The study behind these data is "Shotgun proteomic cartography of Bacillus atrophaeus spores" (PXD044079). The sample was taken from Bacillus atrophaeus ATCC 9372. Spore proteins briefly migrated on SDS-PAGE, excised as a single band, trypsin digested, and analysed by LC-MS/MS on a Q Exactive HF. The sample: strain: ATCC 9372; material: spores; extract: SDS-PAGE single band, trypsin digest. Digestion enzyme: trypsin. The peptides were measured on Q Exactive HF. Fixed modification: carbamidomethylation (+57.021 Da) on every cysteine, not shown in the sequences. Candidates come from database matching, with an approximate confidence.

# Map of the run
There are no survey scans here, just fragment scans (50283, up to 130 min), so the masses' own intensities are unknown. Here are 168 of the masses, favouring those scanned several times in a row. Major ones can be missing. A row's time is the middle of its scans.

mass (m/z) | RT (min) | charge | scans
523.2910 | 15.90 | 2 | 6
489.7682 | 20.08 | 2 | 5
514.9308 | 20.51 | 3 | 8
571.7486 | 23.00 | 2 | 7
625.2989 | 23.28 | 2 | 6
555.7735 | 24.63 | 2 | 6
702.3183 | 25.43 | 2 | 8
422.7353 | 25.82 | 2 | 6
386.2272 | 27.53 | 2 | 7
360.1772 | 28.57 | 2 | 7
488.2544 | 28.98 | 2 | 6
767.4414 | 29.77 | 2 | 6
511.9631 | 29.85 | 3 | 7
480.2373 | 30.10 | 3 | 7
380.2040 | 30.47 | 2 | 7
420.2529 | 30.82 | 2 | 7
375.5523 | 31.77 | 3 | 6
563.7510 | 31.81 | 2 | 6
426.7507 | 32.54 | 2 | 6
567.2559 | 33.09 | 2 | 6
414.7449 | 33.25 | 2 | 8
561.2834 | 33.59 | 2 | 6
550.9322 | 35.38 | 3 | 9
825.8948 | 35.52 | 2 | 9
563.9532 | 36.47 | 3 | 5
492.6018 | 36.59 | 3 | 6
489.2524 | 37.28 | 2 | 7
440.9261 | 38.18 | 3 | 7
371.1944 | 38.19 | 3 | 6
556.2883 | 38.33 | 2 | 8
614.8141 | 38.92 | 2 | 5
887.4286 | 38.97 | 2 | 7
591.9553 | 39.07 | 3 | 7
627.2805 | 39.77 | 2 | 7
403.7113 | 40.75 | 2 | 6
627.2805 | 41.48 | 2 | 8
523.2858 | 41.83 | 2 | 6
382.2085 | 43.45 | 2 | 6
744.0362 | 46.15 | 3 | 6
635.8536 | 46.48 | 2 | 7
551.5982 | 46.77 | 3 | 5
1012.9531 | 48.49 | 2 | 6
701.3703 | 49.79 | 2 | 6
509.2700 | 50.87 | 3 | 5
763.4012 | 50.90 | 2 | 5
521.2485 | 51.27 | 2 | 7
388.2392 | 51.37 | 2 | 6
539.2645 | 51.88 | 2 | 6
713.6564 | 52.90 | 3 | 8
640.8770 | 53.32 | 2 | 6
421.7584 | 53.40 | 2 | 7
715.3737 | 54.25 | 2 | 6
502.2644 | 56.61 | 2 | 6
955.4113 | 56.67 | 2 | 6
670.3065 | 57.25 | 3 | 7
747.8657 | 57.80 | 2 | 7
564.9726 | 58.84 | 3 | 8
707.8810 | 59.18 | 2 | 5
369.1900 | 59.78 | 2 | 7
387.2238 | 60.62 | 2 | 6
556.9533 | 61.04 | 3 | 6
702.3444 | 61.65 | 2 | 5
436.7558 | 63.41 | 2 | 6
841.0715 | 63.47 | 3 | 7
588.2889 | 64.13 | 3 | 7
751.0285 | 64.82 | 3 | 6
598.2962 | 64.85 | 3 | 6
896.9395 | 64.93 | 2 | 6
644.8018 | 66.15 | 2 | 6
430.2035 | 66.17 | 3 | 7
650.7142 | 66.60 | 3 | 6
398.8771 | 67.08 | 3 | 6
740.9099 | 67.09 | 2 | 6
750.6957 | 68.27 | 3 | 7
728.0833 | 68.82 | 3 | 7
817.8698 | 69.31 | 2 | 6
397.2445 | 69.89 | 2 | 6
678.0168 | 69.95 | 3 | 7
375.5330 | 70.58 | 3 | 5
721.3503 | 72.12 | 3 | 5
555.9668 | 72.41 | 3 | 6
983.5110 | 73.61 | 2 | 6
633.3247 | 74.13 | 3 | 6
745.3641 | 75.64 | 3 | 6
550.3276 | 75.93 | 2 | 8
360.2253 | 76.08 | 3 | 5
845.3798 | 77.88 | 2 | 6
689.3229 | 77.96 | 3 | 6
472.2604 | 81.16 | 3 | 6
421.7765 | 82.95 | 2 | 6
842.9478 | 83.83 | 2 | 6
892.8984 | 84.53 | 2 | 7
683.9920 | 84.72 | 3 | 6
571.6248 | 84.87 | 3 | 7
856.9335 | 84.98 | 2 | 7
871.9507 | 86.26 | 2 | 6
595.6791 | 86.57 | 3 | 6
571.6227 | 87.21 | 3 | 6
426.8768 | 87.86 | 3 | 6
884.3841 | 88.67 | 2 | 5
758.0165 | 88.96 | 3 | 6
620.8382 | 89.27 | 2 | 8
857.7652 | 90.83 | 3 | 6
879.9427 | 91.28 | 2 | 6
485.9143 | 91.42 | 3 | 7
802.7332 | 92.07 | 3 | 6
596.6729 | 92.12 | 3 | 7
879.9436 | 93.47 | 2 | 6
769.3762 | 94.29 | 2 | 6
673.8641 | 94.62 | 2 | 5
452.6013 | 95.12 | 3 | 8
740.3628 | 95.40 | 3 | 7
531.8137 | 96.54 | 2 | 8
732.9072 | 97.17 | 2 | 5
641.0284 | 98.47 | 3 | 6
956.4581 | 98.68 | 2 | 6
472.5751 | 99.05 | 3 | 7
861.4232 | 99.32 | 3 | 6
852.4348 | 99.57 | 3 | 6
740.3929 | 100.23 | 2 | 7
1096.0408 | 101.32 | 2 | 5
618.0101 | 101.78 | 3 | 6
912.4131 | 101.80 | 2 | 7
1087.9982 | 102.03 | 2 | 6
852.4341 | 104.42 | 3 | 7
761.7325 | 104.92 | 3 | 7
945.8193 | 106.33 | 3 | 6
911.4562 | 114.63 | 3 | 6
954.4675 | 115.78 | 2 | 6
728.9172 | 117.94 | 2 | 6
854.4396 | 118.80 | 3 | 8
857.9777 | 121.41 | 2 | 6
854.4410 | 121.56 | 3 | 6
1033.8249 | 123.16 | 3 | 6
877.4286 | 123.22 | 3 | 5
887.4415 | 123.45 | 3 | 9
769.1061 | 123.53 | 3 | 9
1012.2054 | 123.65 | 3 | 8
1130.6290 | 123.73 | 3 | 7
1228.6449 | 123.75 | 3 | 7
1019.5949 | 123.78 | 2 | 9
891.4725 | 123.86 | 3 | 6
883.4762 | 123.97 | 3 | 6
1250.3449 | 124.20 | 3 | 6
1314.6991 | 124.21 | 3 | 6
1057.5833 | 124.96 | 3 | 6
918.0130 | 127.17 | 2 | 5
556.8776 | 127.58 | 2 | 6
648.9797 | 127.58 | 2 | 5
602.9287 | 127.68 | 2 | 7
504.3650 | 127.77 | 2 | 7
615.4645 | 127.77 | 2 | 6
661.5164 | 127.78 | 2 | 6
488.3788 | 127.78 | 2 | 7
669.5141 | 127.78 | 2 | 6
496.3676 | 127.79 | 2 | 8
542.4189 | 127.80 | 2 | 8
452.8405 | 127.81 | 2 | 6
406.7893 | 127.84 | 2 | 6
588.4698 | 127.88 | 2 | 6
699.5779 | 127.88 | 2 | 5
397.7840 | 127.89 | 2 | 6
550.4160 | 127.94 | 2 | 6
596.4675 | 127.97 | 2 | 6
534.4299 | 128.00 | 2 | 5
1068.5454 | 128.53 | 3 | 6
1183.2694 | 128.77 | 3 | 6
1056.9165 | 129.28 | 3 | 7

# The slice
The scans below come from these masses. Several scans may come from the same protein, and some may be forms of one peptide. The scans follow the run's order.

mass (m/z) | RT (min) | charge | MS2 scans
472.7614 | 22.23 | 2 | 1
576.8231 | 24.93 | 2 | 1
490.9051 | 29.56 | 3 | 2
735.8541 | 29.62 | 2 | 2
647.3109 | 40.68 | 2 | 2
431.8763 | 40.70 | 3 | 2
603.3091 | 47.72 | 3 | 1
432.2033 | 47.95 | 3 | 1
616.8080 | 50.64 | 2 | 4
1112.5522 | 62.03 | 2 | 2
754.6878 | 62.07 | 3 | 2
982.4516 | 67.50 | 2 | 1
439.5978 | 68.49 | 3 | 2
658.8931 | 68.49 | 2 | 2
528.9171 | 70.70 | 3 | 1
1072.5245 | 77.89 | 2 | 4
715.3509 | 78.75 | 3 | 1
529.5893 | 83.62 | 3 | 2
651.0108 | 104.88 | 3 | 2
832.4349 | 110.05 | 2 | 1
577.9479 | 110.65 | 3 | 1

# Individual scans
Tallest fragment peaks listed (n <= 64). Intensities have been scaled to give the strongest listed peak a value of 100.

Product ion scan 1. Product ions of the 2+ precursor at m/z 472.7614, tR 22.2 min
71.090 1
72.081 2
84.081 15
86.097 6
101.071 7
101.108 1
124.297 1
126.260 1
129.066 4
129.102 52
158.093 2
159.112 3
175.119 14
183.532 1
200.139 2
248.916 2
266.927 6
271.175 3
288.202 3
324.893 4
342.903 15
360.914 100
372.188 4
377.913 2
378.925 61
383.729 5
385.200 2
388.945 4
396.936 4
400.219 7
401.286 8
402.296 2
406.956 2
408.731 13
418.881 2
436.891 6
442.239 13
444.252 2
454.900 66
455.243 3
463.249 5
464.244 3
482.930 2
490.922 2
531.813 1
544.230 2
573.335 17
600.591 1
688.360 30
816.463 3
Assigned peaks: 175.119 is y1, 288.202 is y2, 401.286 is y3, 573.335 is y5, 688.360 is y6, 816.463 is y7, 408.731 is y7++, 444.252 is y8++, 129.066 is b2, 372.188 is b4, 544.230 is b6, 158.093 is y1-NH3, 271.175 is y2-NH3, 400.219 is y7-NH3++, 101.071 is a2, 464.244 is precursor-NH3++, 84.081 is K-NH3 immonium, 86.097 is L/I immonium, 101.108 is K immonium
Best match: GAKDGDIIR - secure
Source protein: GTPase Obg (obgE, A0ABM5LZJ7)

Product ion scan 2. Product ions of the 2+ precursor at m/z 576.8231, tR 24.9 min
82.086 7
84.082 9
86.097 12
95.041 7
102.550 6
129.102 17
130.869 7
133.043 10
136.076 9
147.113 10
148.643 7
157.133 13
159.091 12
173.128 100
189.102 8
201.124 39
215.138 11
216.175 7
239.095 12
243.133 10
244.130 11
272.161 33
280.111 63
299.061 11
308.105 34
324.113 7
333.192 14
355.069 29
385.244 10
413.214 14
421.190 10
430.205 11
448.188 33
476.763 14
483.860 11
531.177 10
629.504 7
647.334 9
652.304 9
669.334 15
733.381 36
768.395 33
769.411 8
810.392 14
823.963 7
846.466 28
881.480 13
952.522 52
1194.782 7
Assigned peaks: 147.113 is y1, 413.214 is y3, 669.334 is y5, 768.395 is y6, 881.480 is y7, 952.522 is y8, 476.763 is y8++, 201.124 is b2, 272.161 is b3, 385.244 is b4, 129.102 is y1-H2O, 652.304 is y5-NH3, 173.128 is a2, 84.082 is K-NH3 immonium, 86.097 is L/I immonium
Best match: TVALVQQHEK - secure
Source protein: UPF0342 protein BATR1942_02520 (BATR1942_02520, A0ABM5LU63)

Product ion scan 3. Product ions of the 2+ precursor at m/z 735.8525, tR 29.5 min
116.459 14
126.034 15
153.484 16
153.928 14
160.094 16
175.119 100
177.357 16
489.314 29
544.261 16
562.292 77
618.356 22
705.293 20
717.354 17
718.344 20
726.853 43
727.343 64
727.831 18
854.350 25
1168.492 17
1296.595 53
Assigned peaks: 175.119 is y1, 489.314 is y4, 618.356 is y5, 562.292 is y9++, 1168.492 is b10, 1296.595 is b11, 726.853 is precursor-H2O++, 727.343 is precursor-NH3++
Best match: MTDFSRDESVKR - probable
Source protein: GTPase Obg (obgE, A0ABM5LZJ7)

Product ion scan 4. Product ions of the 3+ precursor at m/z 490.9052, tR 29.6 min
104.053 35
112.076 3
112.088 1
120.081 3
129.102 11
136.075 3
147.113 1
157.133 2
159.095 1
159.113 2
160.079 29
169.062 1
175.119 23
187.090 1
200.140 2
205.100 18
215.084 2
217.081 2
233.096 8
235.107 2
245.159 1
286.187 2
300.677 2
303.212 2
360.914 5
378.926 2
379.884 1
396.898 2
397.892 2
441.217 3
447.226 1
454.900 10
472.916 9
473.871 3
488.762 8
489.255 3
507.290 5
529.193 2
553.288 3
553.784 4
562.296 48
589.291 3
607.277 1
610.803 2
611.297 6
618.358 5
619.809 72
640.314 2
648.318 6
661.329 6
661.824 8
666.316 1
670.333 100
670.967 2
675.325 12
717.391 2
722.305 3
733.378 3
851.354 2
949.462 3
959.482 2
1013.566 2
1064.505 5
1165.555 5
Same neutral mass as scan 3, at another charge and at about the same time. Recurring here: scan 3's y1, y5 and y9++.
Assigned peaks: 175.119 is y1, 303.212 is y2, 245.159 is y4++, 618.358 is y5, 733.378 is y6, 488.762 is y8++, 562.296 is y9++, 619.809 is y10++, 670.333 is y11++, 447.226 is y11+++, 233.096 is b2, 286.187 is y2-NH3, 300.677 is y5-H2O++, 959.482 is y8-NH3, 553.288 is y9-H2O++, 553.784 is y9-NH3++, 610.803 is y10-H2O++, 611.297 is y10-NH3++, 661.329 is y11-H2O++, 661.824 is y11-NH3++, 215.084 is b2-H2O, 205.100 is a2, 217.081 is int. TD, 235.107 is int. FS, 104.053 is M immonium, 112.088 is R-NH3 immonium, 120.081 is F immonium
Best match: MTDFSRDESVKR - secure
Source protein: GTPase Obg (obgE, A0ABM5LZJ7)

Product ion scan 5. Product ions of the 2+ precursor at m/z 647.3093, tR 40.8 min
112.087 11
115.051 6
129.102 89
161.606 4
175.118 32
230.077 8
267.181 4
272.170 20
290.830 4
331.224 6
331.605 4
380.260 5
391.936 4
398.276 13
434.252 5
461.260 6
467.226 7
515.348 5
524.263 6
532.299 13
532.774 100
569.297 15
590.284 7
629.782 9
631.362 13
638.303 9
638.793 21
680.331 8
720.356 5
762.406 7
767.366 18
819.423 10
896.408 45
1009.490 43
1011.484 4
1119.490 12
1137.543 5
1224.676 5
Assigned peaks: 175.118 is y1, 331.224 is y2, 532.774 is y10++, 590.284 is y11++, 115.051 is b2, 230.077 is b3, 1119.490 is b12, 461.260 is y3-NH3, 532.299 is y4-NH3, 631.362 is y5-NH3, 762.406 is y6-NH3, 819.423 is y7-NH3, 524.263 is y10-NH3++, 638.303 is precursor-H2O++, 638.793 is precursor-NH3++, 112.087 is R-NH3 immonium
Best match: GGDGGNGMVAFRR - probable
Source protein: GTPase Obg (obgE, A0ABM5LZJ7)

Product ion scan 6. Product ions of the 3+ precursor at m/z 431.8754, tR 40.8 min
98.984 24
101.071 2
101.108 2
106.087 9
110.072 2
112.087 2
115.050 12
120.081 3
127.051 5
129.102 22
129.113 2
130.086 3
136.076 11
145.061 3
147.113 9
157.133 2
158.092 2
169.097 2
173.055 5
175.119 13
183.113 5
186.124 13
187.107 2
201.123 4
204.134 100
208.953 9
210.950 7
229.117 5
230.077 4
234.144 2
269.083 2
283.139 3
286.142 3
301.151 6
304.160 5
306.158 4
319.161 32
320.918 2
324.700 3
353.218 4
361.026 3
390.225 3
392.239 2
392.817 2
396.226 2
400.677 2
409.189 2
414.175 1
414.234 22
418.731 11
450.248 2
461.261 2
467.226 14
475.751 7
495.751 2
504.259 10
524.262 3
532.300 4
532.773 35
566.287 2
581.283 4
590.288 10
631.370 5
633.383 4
The same neutral mass as scan 5, at another charge and at about the same time. Shared peaks include scan 5's b2, b3, y1, y10++ and y11++.
Assigned peaks: 175.119 is y1, 324.700 is y5++, 390.225 is y6++, 418.731 is y7++, 475.751 is y8++, 504.259 is y9++, 532.773 is y10++, 590.288 is y11++, 115.050 is b2, 230.077 is b3, 158.092 is y1-NH3, 461.261 is y3-NH3, 532.300 is y4-NH3, 631.370 is y5-NH3, 495.751 is y9-NH3++, 524.262 is y10-NH3++, 581.283 is y11-H2O++, 112.087 is R-NH3 immonium, 120.081 is F immonium, 129.113 is R immonium
Best match: GGDGGNGMVAFRR - secure
Source protein: GTPase Obg (obgE, A0ABM5LZJ7)

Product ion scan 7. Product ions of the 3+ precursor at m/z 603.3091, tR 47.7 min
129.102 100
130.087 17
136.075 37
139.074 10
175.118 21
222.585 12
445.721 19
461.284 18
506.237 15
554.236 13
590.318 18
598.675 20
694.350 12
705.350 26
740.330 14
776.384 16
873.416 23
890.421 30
Assigned peaks: 175.118 is y1, 461.284 is y4, 590.318 is y5, 705.350 is y6, 776.384 is y7, 890.421 is y8, 445.721 is y8++, 873.416 is y8-NH3, 136.075 is Y immonium
Best match: LKGLYDEVNADESAKR - probable
Source protein: UPF0342 protein BATR1942_02520 (BATR1942_02520, A0ABM5LU63)

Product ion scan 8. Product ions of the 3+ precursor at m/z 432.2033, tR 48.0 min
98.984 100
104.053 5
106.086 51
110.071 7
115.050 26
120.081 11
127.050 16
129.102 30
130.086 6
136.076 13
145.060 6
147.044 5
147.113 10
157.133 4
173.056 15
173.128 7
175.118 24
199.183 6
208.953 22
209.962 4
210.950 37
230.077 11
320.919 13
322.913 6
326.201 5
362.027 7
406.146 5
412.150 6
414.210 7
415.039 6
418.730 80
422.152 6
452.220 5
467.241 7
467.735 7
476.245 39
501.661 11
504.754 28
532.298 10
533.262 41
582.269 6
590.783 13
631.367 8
Against scan 6, this peptide measures about 0.98 Da heavier. Shared peaks include scan 6's b2, b3, y1 and y7++. Moved by the same mass, divided by the ion's charge: scan 6's y8++ to 476.245, y9++ to 504.754, y10++ to 533.262, y11++ to 590.783.
Assigned peaks: 175.118 is y1, 418.730 is y7++, 476.245 is y8++, 504.754 is y9++, 533.262 is y10++, 590.783 is y11++, 115.050 is b2, 230.077 is b3, 532.298 is y4-NH3, 631.367 is y5-NH3, 467.735 is y8-NH3++, 582.269 is y11-NH3++, 145.060 is int. GD-CO, 173.056 is int. GD, 104.053 is M immonium, 120.081 is F immonium
Best match: GGDGGN[+0.9840]GMVAFRR - secure
Source protein: GTPase Obg (obgE, A0ABM5LZJ7)

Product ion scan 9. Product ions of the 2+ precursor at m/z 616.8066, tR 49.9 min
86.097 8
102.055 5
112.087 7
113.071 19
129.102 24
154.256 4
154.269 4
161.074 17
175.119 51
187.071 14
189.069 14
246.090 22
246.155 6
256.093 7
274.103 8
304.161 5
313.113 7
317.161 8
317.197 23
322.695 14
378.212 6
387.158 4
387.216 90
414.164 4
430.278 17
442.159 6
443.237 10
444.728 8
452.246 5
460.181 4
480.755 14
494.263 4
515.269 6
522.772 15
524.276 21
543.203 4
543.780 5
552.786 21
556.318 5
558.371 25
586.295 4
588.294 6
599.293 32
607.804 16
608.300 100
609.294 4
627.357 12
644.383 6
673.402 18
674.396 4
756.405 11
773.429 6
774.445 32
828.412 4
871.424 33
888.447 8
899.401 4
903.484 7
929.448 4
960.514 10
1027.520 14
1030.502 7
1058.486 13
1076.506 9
Assigned peaks: 175.119 is y1, 304.161 is y2, 644.383 is y5, 322.695 is y5++, 773.429 is y6, 387.216 is y6++, 888.447 is y7, 444.728 is y7++, 494.263 is y8++, 522.772 is y9++, 588.294 is y10++, 189.069 is b2, 246.090 is b3, 460.181 is b5, 929.448 is b9, 1058.486 is b10, 443.237 is y3-NH3, 556.318 is y4-NH3, 627.357 is y5-NH3, 756.405 is y6-NH3, 378.212 is y6-H2O++, 871.424 is y7-NH3, 1027.520 is y9-NH3, 161.074 is a2, 1030.502 is a10, 607.804 is precursor-H2O++, 86.097 is L/I immonium, 102.055 is E immonium, 112.087 is R-NH3 immonium
Best match: GMGVDEALRER - secure
Source protein: GTPase Obg (obgE, A0ABM5LZJ7)

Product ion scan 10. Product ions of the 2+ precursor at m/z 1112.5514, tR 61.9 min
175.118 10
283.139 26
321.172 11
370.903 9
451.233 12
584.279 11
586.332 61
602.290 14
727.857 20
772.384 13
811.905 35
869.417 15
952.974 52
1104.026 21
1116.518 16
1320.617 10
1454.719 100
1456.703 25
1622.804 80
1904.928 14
Assigned peaks: 175.118 is y1, 586.332 is y5, 772.384 is y7, 1116.518 is y10, 1454.719 is y13, 727.857 is y13++, 1622.804 is y15, 811.905 is y15++, 1904.928 is y18, 952.974 is y18++, 602.290 is b6, 584.279 is b6-H2O, 1104.026 is precursor-NH3++, 283.139 is int. PAN
Best match: FATPANPAPQLSEQGEPGKER - probable
Source protein: GTPase Obg (obgE, A0ABM5LZJ7)

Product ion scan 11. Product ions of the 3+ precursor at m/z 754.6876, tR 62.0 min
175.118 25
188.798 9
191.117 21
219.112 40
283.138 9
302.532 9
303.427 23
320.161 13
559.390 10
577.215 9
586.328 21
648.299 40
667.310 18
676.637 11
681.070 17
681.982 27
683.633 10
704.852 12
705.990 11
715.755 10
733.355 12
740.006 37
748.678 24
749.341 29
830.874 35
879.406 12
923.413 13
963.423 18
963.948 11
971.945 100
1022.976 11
Assigned peaks: 175.118 is y1, 586.328 is y5, 830.874 is y15++, 923.413 is y17++, 971.945 is y18++, 648.299 is y18+++, 681.982 is y19+++, 219.112 is b2, 320.161 is b3, 963.423 is y18-NH3++, 191.117 is a2, 748.678 is precursor-H2O+++, 283.138 is int. PAN
Best match: FATPANPAPQLSEQGEPGKER, carrying a calcium ion in place of two protons (+37.947 Da) at an undetermined site - uncertain
Source protein: GTPase Obg (obgE, A0ABM5LZJ7), if the peptide is right

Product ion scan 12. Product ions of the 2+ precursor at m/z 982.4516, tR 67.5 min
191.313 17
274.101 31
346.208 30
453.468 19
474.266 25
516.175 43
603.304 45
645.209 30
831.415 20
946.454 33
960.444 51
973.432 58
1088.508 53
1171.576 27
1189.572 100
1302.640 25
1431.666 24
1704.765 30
Assigned peaks: 346.208 is y3, 474.266 is y4, 603.304 is y5, 831.415 is y7, 960.444 is y8, 1088.508 is y9, 1189.572 is y10, 1302.640 is y11, 1431.666 is y12, 1704.765 is y15, 1171.576 is y10-H2O, 516.175 is b5-NH3, 645.209 is b6-NH3, 973.432 is precursor-H2O++, 274.101 is int. SGE
Best match: QMSGEEITQEEVEQAQK - secure
Source protein: UPF0342 protein BATR1942_02520 (BATR1942_02520, A0ABM5LU63)

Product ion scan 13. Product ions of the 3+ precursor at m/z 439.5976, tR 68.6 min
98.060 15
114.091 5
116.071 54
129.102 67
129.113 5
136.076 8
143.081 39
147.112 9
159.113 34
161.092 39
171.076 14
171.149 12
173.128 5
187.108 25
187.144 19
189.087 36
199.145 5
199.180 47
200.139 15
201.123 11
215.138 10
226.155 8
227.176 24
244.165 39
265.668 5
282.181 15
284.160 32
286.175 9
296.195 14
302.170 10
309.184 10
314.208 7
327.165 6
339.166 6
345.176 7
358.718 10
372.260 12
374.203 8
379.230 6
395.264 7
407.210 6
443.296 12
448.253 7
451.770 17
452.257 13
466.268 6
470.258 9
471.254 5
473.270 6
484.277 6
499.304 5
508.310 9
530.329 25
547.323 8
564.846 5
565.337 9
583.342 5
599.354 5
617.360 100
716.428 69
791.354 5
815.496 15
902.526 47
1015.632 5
Assigned peaks: 147.112 is y1, 244.165 is y2, 372.260 is y3, 443.296 is y4, 530.329 is y5, 265.668 is y5++, 617.360 is y6, 309.184 is y6++, 716.428 is y7, 358.718 is y7++, 815.496 is y8, 902.526 is y9, 451.770 is y9++, 508.310 is y10++, 564.846 is y11++, 189.087 is b2, 302.170 is b3, 129.102 is y1-H2O, 226.155 is y2-H2O, 599.354 is y6-H2O, 499.304 is y10-H2O++, 171.076 is b2-H2O, 284.160 is b3-H2O, 484.277 is b5-H2O, 583.342 is b6-H2O, 161.092 is a2, 159.113 is int. SV-CO, 171.149 is int. VV-CO, 173.128 is int. LS-CO, 187.108 is int. SV, 187.144 is int. TL-CO, 199.145 is int. VV, 199.180 is int. LL-CO, 200.139 is int. AK, 201.123 is int. LS, 215.138 is int. TL, 227.176 is int. LL, 286.175 is int. SVV, 296.195 is int. LLS-H2O, 314.208 is int. LLS, 345.176 is int. VSSA, 374.203 is int. SSAK
Best match: STLLSVVSSAKPK - secure
Source protein: GTPase Obg (obgE, A0ABM5LZJ7)

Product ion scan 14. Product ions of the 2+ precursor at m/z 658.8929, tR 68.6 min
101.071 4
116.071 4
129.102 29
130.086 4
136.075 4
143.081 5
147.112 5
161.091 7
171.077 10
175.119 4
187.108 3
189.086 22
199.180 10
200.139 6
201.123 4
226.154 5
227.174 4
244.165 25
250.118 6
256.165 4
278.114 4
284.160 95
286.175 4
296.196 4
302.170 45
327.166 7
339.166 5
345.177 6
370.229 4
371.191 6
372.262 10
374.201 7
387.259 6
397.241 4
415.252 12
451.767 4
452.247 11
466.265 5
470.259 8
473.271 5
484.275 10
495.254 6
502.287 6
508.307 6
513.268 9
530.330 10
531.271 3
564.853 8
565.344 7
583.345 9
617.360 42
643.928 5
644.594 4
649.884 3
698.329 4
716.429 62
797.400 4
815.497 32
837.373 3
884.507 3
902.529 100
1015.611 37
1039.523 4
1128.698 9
The same neutral mass as scan 13, at another charge and at about the same time. Recurring here: scan 13's y5, y6, y7, y8, y9, y9++, y10++ and y11++.
Assigned peaks: 147.112 is y1, 244.165 is y2, 372.262 is y3, 530.330 is y5, 617.360 is y6, 716.429 is y7, 815.497 is y8, 902.529 is y9, 451.767 is y9++, 1015.611 is y10, 508.307 is y10++, 1128.698 is y11, 564.853 is y11++, 189.086 is b2, 302.170 is b3, 415.252 is b4, 502.287 is b5, 129.102 is y1-H2O, 130.086 is y1-NH3, 226.154 is y2-H2O, 171.077 is b2-H2O, 284.160 is b3-H2O, 397.241 is b4-H2O, 484.275 is b5-H2O, 583.345 is b6-H2O, 161.091 is a2, 387.259 is a4, 649.884 is precursor-H2O++, 187.108 is int. SV, 199.180 is int. LL-CO, 200.139 is int. AK, 201.123 is int. LS, 227.174 is int. LL, 286.175 is int. SVV, 345.177 is int. VSSA, 374.201 is int. SSAK
Best match: STLLSVVSSAKPK - secure
Source protein: GTPase Obg (obgE, A0ABM5LZJ7)

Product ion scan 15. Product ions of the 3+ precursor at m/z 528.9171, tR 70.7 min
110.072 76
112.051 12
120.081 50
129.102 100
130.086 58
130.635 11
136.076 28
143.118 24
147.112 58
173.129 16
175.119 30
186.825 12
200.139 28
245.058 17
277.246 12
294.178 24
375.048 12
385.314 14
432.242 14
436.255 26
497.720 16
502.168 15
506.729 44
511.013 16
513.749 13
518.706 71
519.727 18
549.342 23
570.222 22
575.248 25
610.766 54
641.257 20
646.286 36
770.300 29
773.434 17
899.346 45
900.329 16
Assigned peaks: 147.112 is y1, 294.178 is y2, 436.255 is y4, 549.342 is y5, 245.058 is b2, 570.222 is b5, 641.257 is b6, 770.300 is b7, 899.346 is b8, 518.706 is b9++, 575.248 is b10++, 610.766 is b11++, 646.286 is b12++, 129.102 is y1-H2O, 130.086 is y1-NH3, 110.072 is H immonium, 120.081 is F immonium
Best match: M[+15.9949]D[-18.0106]VPEAEEHLAAFK - favoured / M[+15.9949]DVPE[-18.0106]AEEHLAAFK - outside chance
The doubt is over which residue is modified.
Source protein: GTPase Obg (obgE, A0ABM5LZJ7)

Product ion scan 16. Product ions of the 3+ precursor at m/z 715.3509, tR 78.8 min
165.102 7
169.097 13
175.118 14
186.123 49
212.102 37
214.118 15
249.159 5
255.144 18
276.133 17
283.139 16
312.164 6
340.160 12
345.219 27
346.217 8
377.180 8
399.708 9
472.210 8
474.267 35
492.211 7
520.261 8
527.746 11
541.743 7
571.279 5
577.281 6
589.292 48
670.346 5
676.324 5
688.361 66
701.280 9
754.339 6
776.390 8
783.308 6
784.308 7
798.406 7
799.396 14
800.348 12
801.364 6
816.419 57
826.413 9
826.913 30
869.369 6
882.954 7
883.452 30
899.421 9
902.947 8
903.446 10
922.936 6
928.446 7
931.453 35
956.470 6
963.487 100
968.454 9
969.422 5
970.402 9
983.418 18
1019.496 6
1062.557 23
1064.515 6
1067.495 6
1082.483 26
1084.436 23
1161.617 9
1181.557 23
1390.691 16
Assigned peaks: 175.118 is y1, 345.219 is y3, 474.267 is y4, 589.292 is y5, 688.361 is y6, 816.419 is y7, 963.487 is y8, 1062.557 is y9, 1161.617 is y10, 1390.691 is y13, 902.947 is y18++, 931.453 is y19++, 212.102 is b3, 283.139 is b4, 340.160 is b5, 754.339 is b10, 983.418 is b13, 492.211 is b13++, 1082.483 is b14, 541.743 is b14++, 1181.557 is b15, 571.279 is y5-H2O, 670.346 is y6-H2O, 798.406 is y7-H2O, 799.396 is y7-NH3, 399.708 is y7-H2O++, 922.936 is y19-NH3++, 255.144 is a4, 312.164 is a5, 169.097 is int. PA, 186.123 is int. GK, 276.133 is int. FQ, 903.446 is y18++ iso1
Best match: GGPAGGDGGKGGDVVFQVDEGLR - secure
Source protein: GTPase Obg (obgE, A0ABM5LZJ7)

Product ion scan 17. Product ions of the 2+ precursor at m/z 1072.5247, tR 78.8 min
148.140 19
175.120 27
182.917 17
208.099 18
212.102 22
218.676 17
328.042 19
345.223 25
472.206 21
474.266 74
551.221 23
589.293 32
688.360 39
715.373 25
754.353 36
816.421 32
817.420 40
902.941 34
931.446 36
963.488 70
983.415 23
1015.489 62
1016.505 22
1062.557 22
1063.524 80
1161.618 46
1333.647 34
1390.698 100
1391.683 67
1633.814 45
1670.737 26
Same neutral mass as scan 16, at another charge and at about the same time. Shared peaks include that scan's y6, y7, y8, y9, y10, y13, y18++ and y19++.
Assigned peaks: 175.120 is y1, 345.223 is y3, 474.266 is y4, 589.293 is y5, 688.360 is y6, 816.421 is y7, 963.488 is y8, 1062.557 is y9, 1161.618 is y10, 1390.698 is y13, 902.941 is y18++, 931.446 is y19++, 1015.489 is y21++, 212.102 is b3, 754.353 is b10, 983.415 is b13, 551.221 is b8-H2O, 1063.524 is precursor-H2O++, 472.206 is int. QVDE
Best match: GGPAGGDGGKGGDVVFQVDEGLR - secure
Source protein: GTPase Obg (obgE, A0ABM5LZJ7)

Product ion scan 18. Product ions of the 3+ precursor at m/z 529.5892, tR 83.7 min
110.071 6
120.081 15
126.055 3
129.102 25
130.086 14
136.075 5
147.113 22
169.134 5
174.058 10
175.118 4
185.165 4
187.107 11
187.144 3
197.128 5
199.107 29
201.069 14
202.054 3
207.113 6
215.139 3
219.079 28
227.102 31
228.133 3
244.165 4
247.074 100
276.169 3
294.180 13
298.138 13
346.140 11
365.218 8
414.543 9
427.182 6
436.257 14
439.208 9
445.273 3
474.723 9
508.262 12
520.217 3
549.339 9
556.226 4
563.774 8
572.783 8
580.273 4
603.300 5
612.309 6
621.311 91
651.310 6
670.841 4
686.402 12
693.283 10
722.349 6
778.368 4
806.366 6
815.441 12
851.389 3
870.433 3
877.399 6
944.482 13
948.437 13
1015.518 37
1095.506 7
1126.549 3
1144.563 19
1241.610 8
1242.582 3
Assigned peaks: 147.113 is y1, 294.180 is y2, 365.218 is y3, 436.257 is y4, 549.339 is y5, 686.402 is y6, 815.441 is y7, 944.482 is y8, 1015.518 is y9, 508.262 is y9++, 1144.563 is y10, 572.783 is y10++, 1241.610 is y11, 621.311 is y11++, 414.543 is y11+++, 670.841 is y12++, 247.074 is b2, 346.140 is b3, 129.102 is y1-H2O, 130.086 is y1-NH3, 276.169 is y2-H2O, 1126.549 is y10-H2O, 563.774 is y10-H2O++, 612.309 is y11-H2O++, 219.079 is a2, 169.134 is int. VP-CO, 197.128 is int. VP, 199.107 is int. PE-CO, 227.102 is int. PE, 298.138 is int. PEA, 427.182 is int. PEAE, 556.226 is int. PEAEE, 693.283 is int. PEAEEH, 110.071 is H immonium, 120.081 is F immonium
Best match: MDVPEAEEHLAAFK - secure
Source protein: GTPase Obg (obgE, A0ABM5LZJ7)

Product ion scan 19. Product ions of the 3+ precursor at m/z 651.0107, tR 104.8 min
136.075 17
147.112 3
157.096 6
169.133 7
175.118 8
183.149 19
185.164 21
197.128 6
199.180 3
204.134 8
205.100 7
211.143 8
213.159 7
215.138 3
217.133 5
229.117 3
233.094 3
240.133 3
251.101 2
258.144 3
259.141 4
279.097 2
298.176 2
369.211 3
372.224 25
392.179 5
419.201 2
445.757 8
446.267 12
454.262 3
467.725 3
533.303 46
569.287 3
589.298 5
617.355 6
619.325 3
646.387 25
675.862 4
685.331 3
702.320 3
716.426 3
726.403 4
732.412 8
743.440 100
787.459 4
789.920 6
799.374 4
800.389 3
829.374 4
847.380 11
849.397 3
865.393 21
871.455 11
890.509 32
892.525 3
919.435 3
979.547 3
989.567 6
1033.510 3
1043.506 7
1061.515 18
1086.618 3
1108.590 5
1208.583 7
Assigned peaks: 175.118 is y1, 446.267 is y4, 533.303 is y5, 646.387 is y6, 743.440 is y7, 372.224 is y7++, 890.509 is y8, 445.757 is y8++, 989.567 is y9, 1086.618 is y10, 258.144 is b2, 865.393 is b7, 1061.515 is b9, 1208.583 is b10, 259.141 is y2-NH3, 240.133 is b2-H2O, 454.262 is b4-H2O, 569.287 is b5-H2O, 847.380 is b7-H2O, 1043.506 is b9-H2O, 169.133 is int. PV-CO, 183.149 is int. PI-CO, 197.128 is int. PV, 211.143 is int. PI, 215.138 is int. LT, 251.101 is int. DY-CO, 279.097 is int. DY, 298.176 is int. PIS, 369.211 is int. PISA, 136.075 is Y immonium
Best match: EKLTDDYPVFPISAVTR - secure
Source protein: GTPase Obg (obgE, A0ABM5LZJ7)

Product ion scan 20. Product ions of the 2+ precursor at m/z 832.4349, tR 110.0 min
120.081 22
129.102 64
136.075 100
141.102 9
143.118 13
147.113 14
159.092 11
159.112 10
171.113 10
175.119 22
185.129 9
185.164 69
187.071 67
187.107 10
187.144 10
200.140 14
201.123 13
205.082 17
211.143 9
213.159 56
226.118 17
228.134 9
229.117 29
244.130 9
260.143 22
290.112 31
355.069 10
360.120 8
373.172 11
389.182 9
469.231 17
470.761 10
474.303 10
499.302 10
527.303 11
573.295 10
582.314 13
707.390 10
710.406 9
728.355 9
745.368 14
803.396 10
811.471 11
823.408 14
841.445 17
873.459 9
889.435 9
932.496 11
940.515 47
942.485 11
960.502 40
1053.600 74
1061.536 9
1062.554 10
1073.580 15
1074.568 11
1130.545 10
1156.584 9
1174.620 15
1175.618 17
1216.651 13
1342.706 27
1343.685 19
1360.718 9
Assigned peaks: 205.082 is y2, 213.159 is b2, 811.471 is b7, 940.515 is b8, 470.761 is b8++, 1053.600 is b9, 527.303 is b9++, 1360.718 is b12, 187.071 is y2-H2O, 373.172 is y4-H2O, 1342.706 is b12-H2O, 1343.685 is b12-NH3, 185.164 is a2, 159.112 is int. SV-CO, 187.107 is int. SV, 201.123 is int. VE-CO, 211.143 is int. PL, 226.118 is int. GSV-H2O, 229.117 is int. VE, 244.130 is int. GSV, 260.143 is int. MK, 469.231 is int. PLEE, 582.314 is int. PLEEL, 136.075 is Y immonium
Best match: VIMKPLEELYGSVEG - secure
Source protein: UPF0342 protein BATR1942_02520 (BATR1942_02520, A0ABM5LU63)

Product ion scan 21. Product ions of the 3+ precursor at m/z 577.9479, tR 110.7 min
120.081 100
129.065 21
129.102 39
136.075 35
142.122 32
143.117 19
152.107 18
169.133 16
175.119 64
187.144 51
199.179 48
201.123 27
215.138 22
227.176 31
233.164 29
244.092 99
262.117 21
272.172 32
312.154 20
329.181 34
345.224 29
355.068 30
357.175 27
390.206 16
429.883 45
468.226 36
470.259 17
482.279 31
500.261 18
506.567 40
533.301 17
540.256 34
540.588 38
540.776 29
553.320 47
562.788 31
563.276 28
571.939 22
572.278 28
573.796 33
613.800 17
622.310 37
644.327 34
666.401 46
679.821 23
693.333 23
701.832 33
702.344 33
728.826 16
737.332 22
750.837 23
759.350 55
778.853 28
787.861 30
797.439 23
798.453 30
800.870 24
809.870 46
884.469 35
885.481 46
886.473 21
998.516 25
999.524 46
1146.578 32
Assigned peaks: no assignments
Best match: unknown

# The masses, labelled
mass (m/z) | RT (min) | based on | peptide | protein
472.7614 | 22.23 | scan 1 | GAKDGDIIR | obgE
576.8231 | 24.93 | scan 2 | TVALVQQHEK | UPF0342 protein BATR1942_02520 (A0ABM5LU63)
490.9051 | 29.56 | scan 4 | MTDFSRDESVKR | obgE
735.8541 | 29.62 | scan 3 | MTDFSRDESVKR | obgE
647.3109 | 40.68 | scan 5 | GGDGGNGMVAFRR | obgE
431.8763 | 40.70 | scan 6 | GGDGGNGMVAFRR | obgE
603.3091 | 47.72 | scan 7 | LKGLYDEVNADESAKR | UPF0342 protein BATR1942_02520 (A0ABM5LU63)
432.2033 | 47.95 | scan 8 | GGDGGN[+0.9840]GMVAFRR | obgE
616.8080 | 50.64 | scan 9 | GMGVDEALRER | obgE
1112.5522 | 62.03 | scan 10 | FATPANPAPQLSEQGEPGKER | obgE
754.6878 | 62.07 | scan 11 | FATPANPAPQLSEQGEPGKER with a calcium ion in place of two protons (+37.947 Da) (unlocalised) (only a guess) | obgE, if the peptide is right
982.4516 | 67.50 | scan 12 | QMSGEEITQEEVEQAQK | UPF0342 protein BATR1942_02520 (A0ABM5LU63)
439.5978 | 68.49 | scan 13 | STLLSVVSSAKPK | obgE
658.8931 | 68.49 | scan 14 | STLLSVVSSAKPK | obgE
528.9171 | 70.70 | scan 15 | M[+15.9949]D[-18.0106]VPEAEEHLAAFK (site uncertain) | obgE
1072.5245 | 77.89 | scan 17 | GGPAGGDGGKGGDVVFQVDEGLR | obgE
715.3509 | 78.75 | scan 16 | GGPAGGDGGKGGDVVFQVDEGLR | obgE
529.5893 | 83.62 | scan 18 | MDVPEAEEHLAAFK | obgE
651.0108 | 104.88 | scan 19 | EKLTDDYPVFPISAVTR | obgE
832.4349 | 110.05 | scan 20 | VIMKPLEELYGSVEG | UPF0342 protein BATR1942_02520 (A0ABM5LU63)
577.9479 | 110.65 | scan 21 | not assigned | -

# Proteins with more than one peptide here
- Scans 1, 3, 4, 5, 6, 8, 9, 10, 13, 14, 15, 16, 17, 18 and 19: 9 peptides of GTPase Obg (obgE, A0ABM5LZJ7). These scans cover residues 12-24, 31-53, 129-149, 172-184, 284-314, 381-392 and 399-418 of its 428 residues. Scan 11 may belong here too.
- Scans 2, 7, 12 and 20: 4 peptides of UPF0342 protein BATR1942_02520 (BATR1942_02520, A0ABM5LU63). These scans cover residues 25-40, 56-82 and 103-117 of its 117 residues.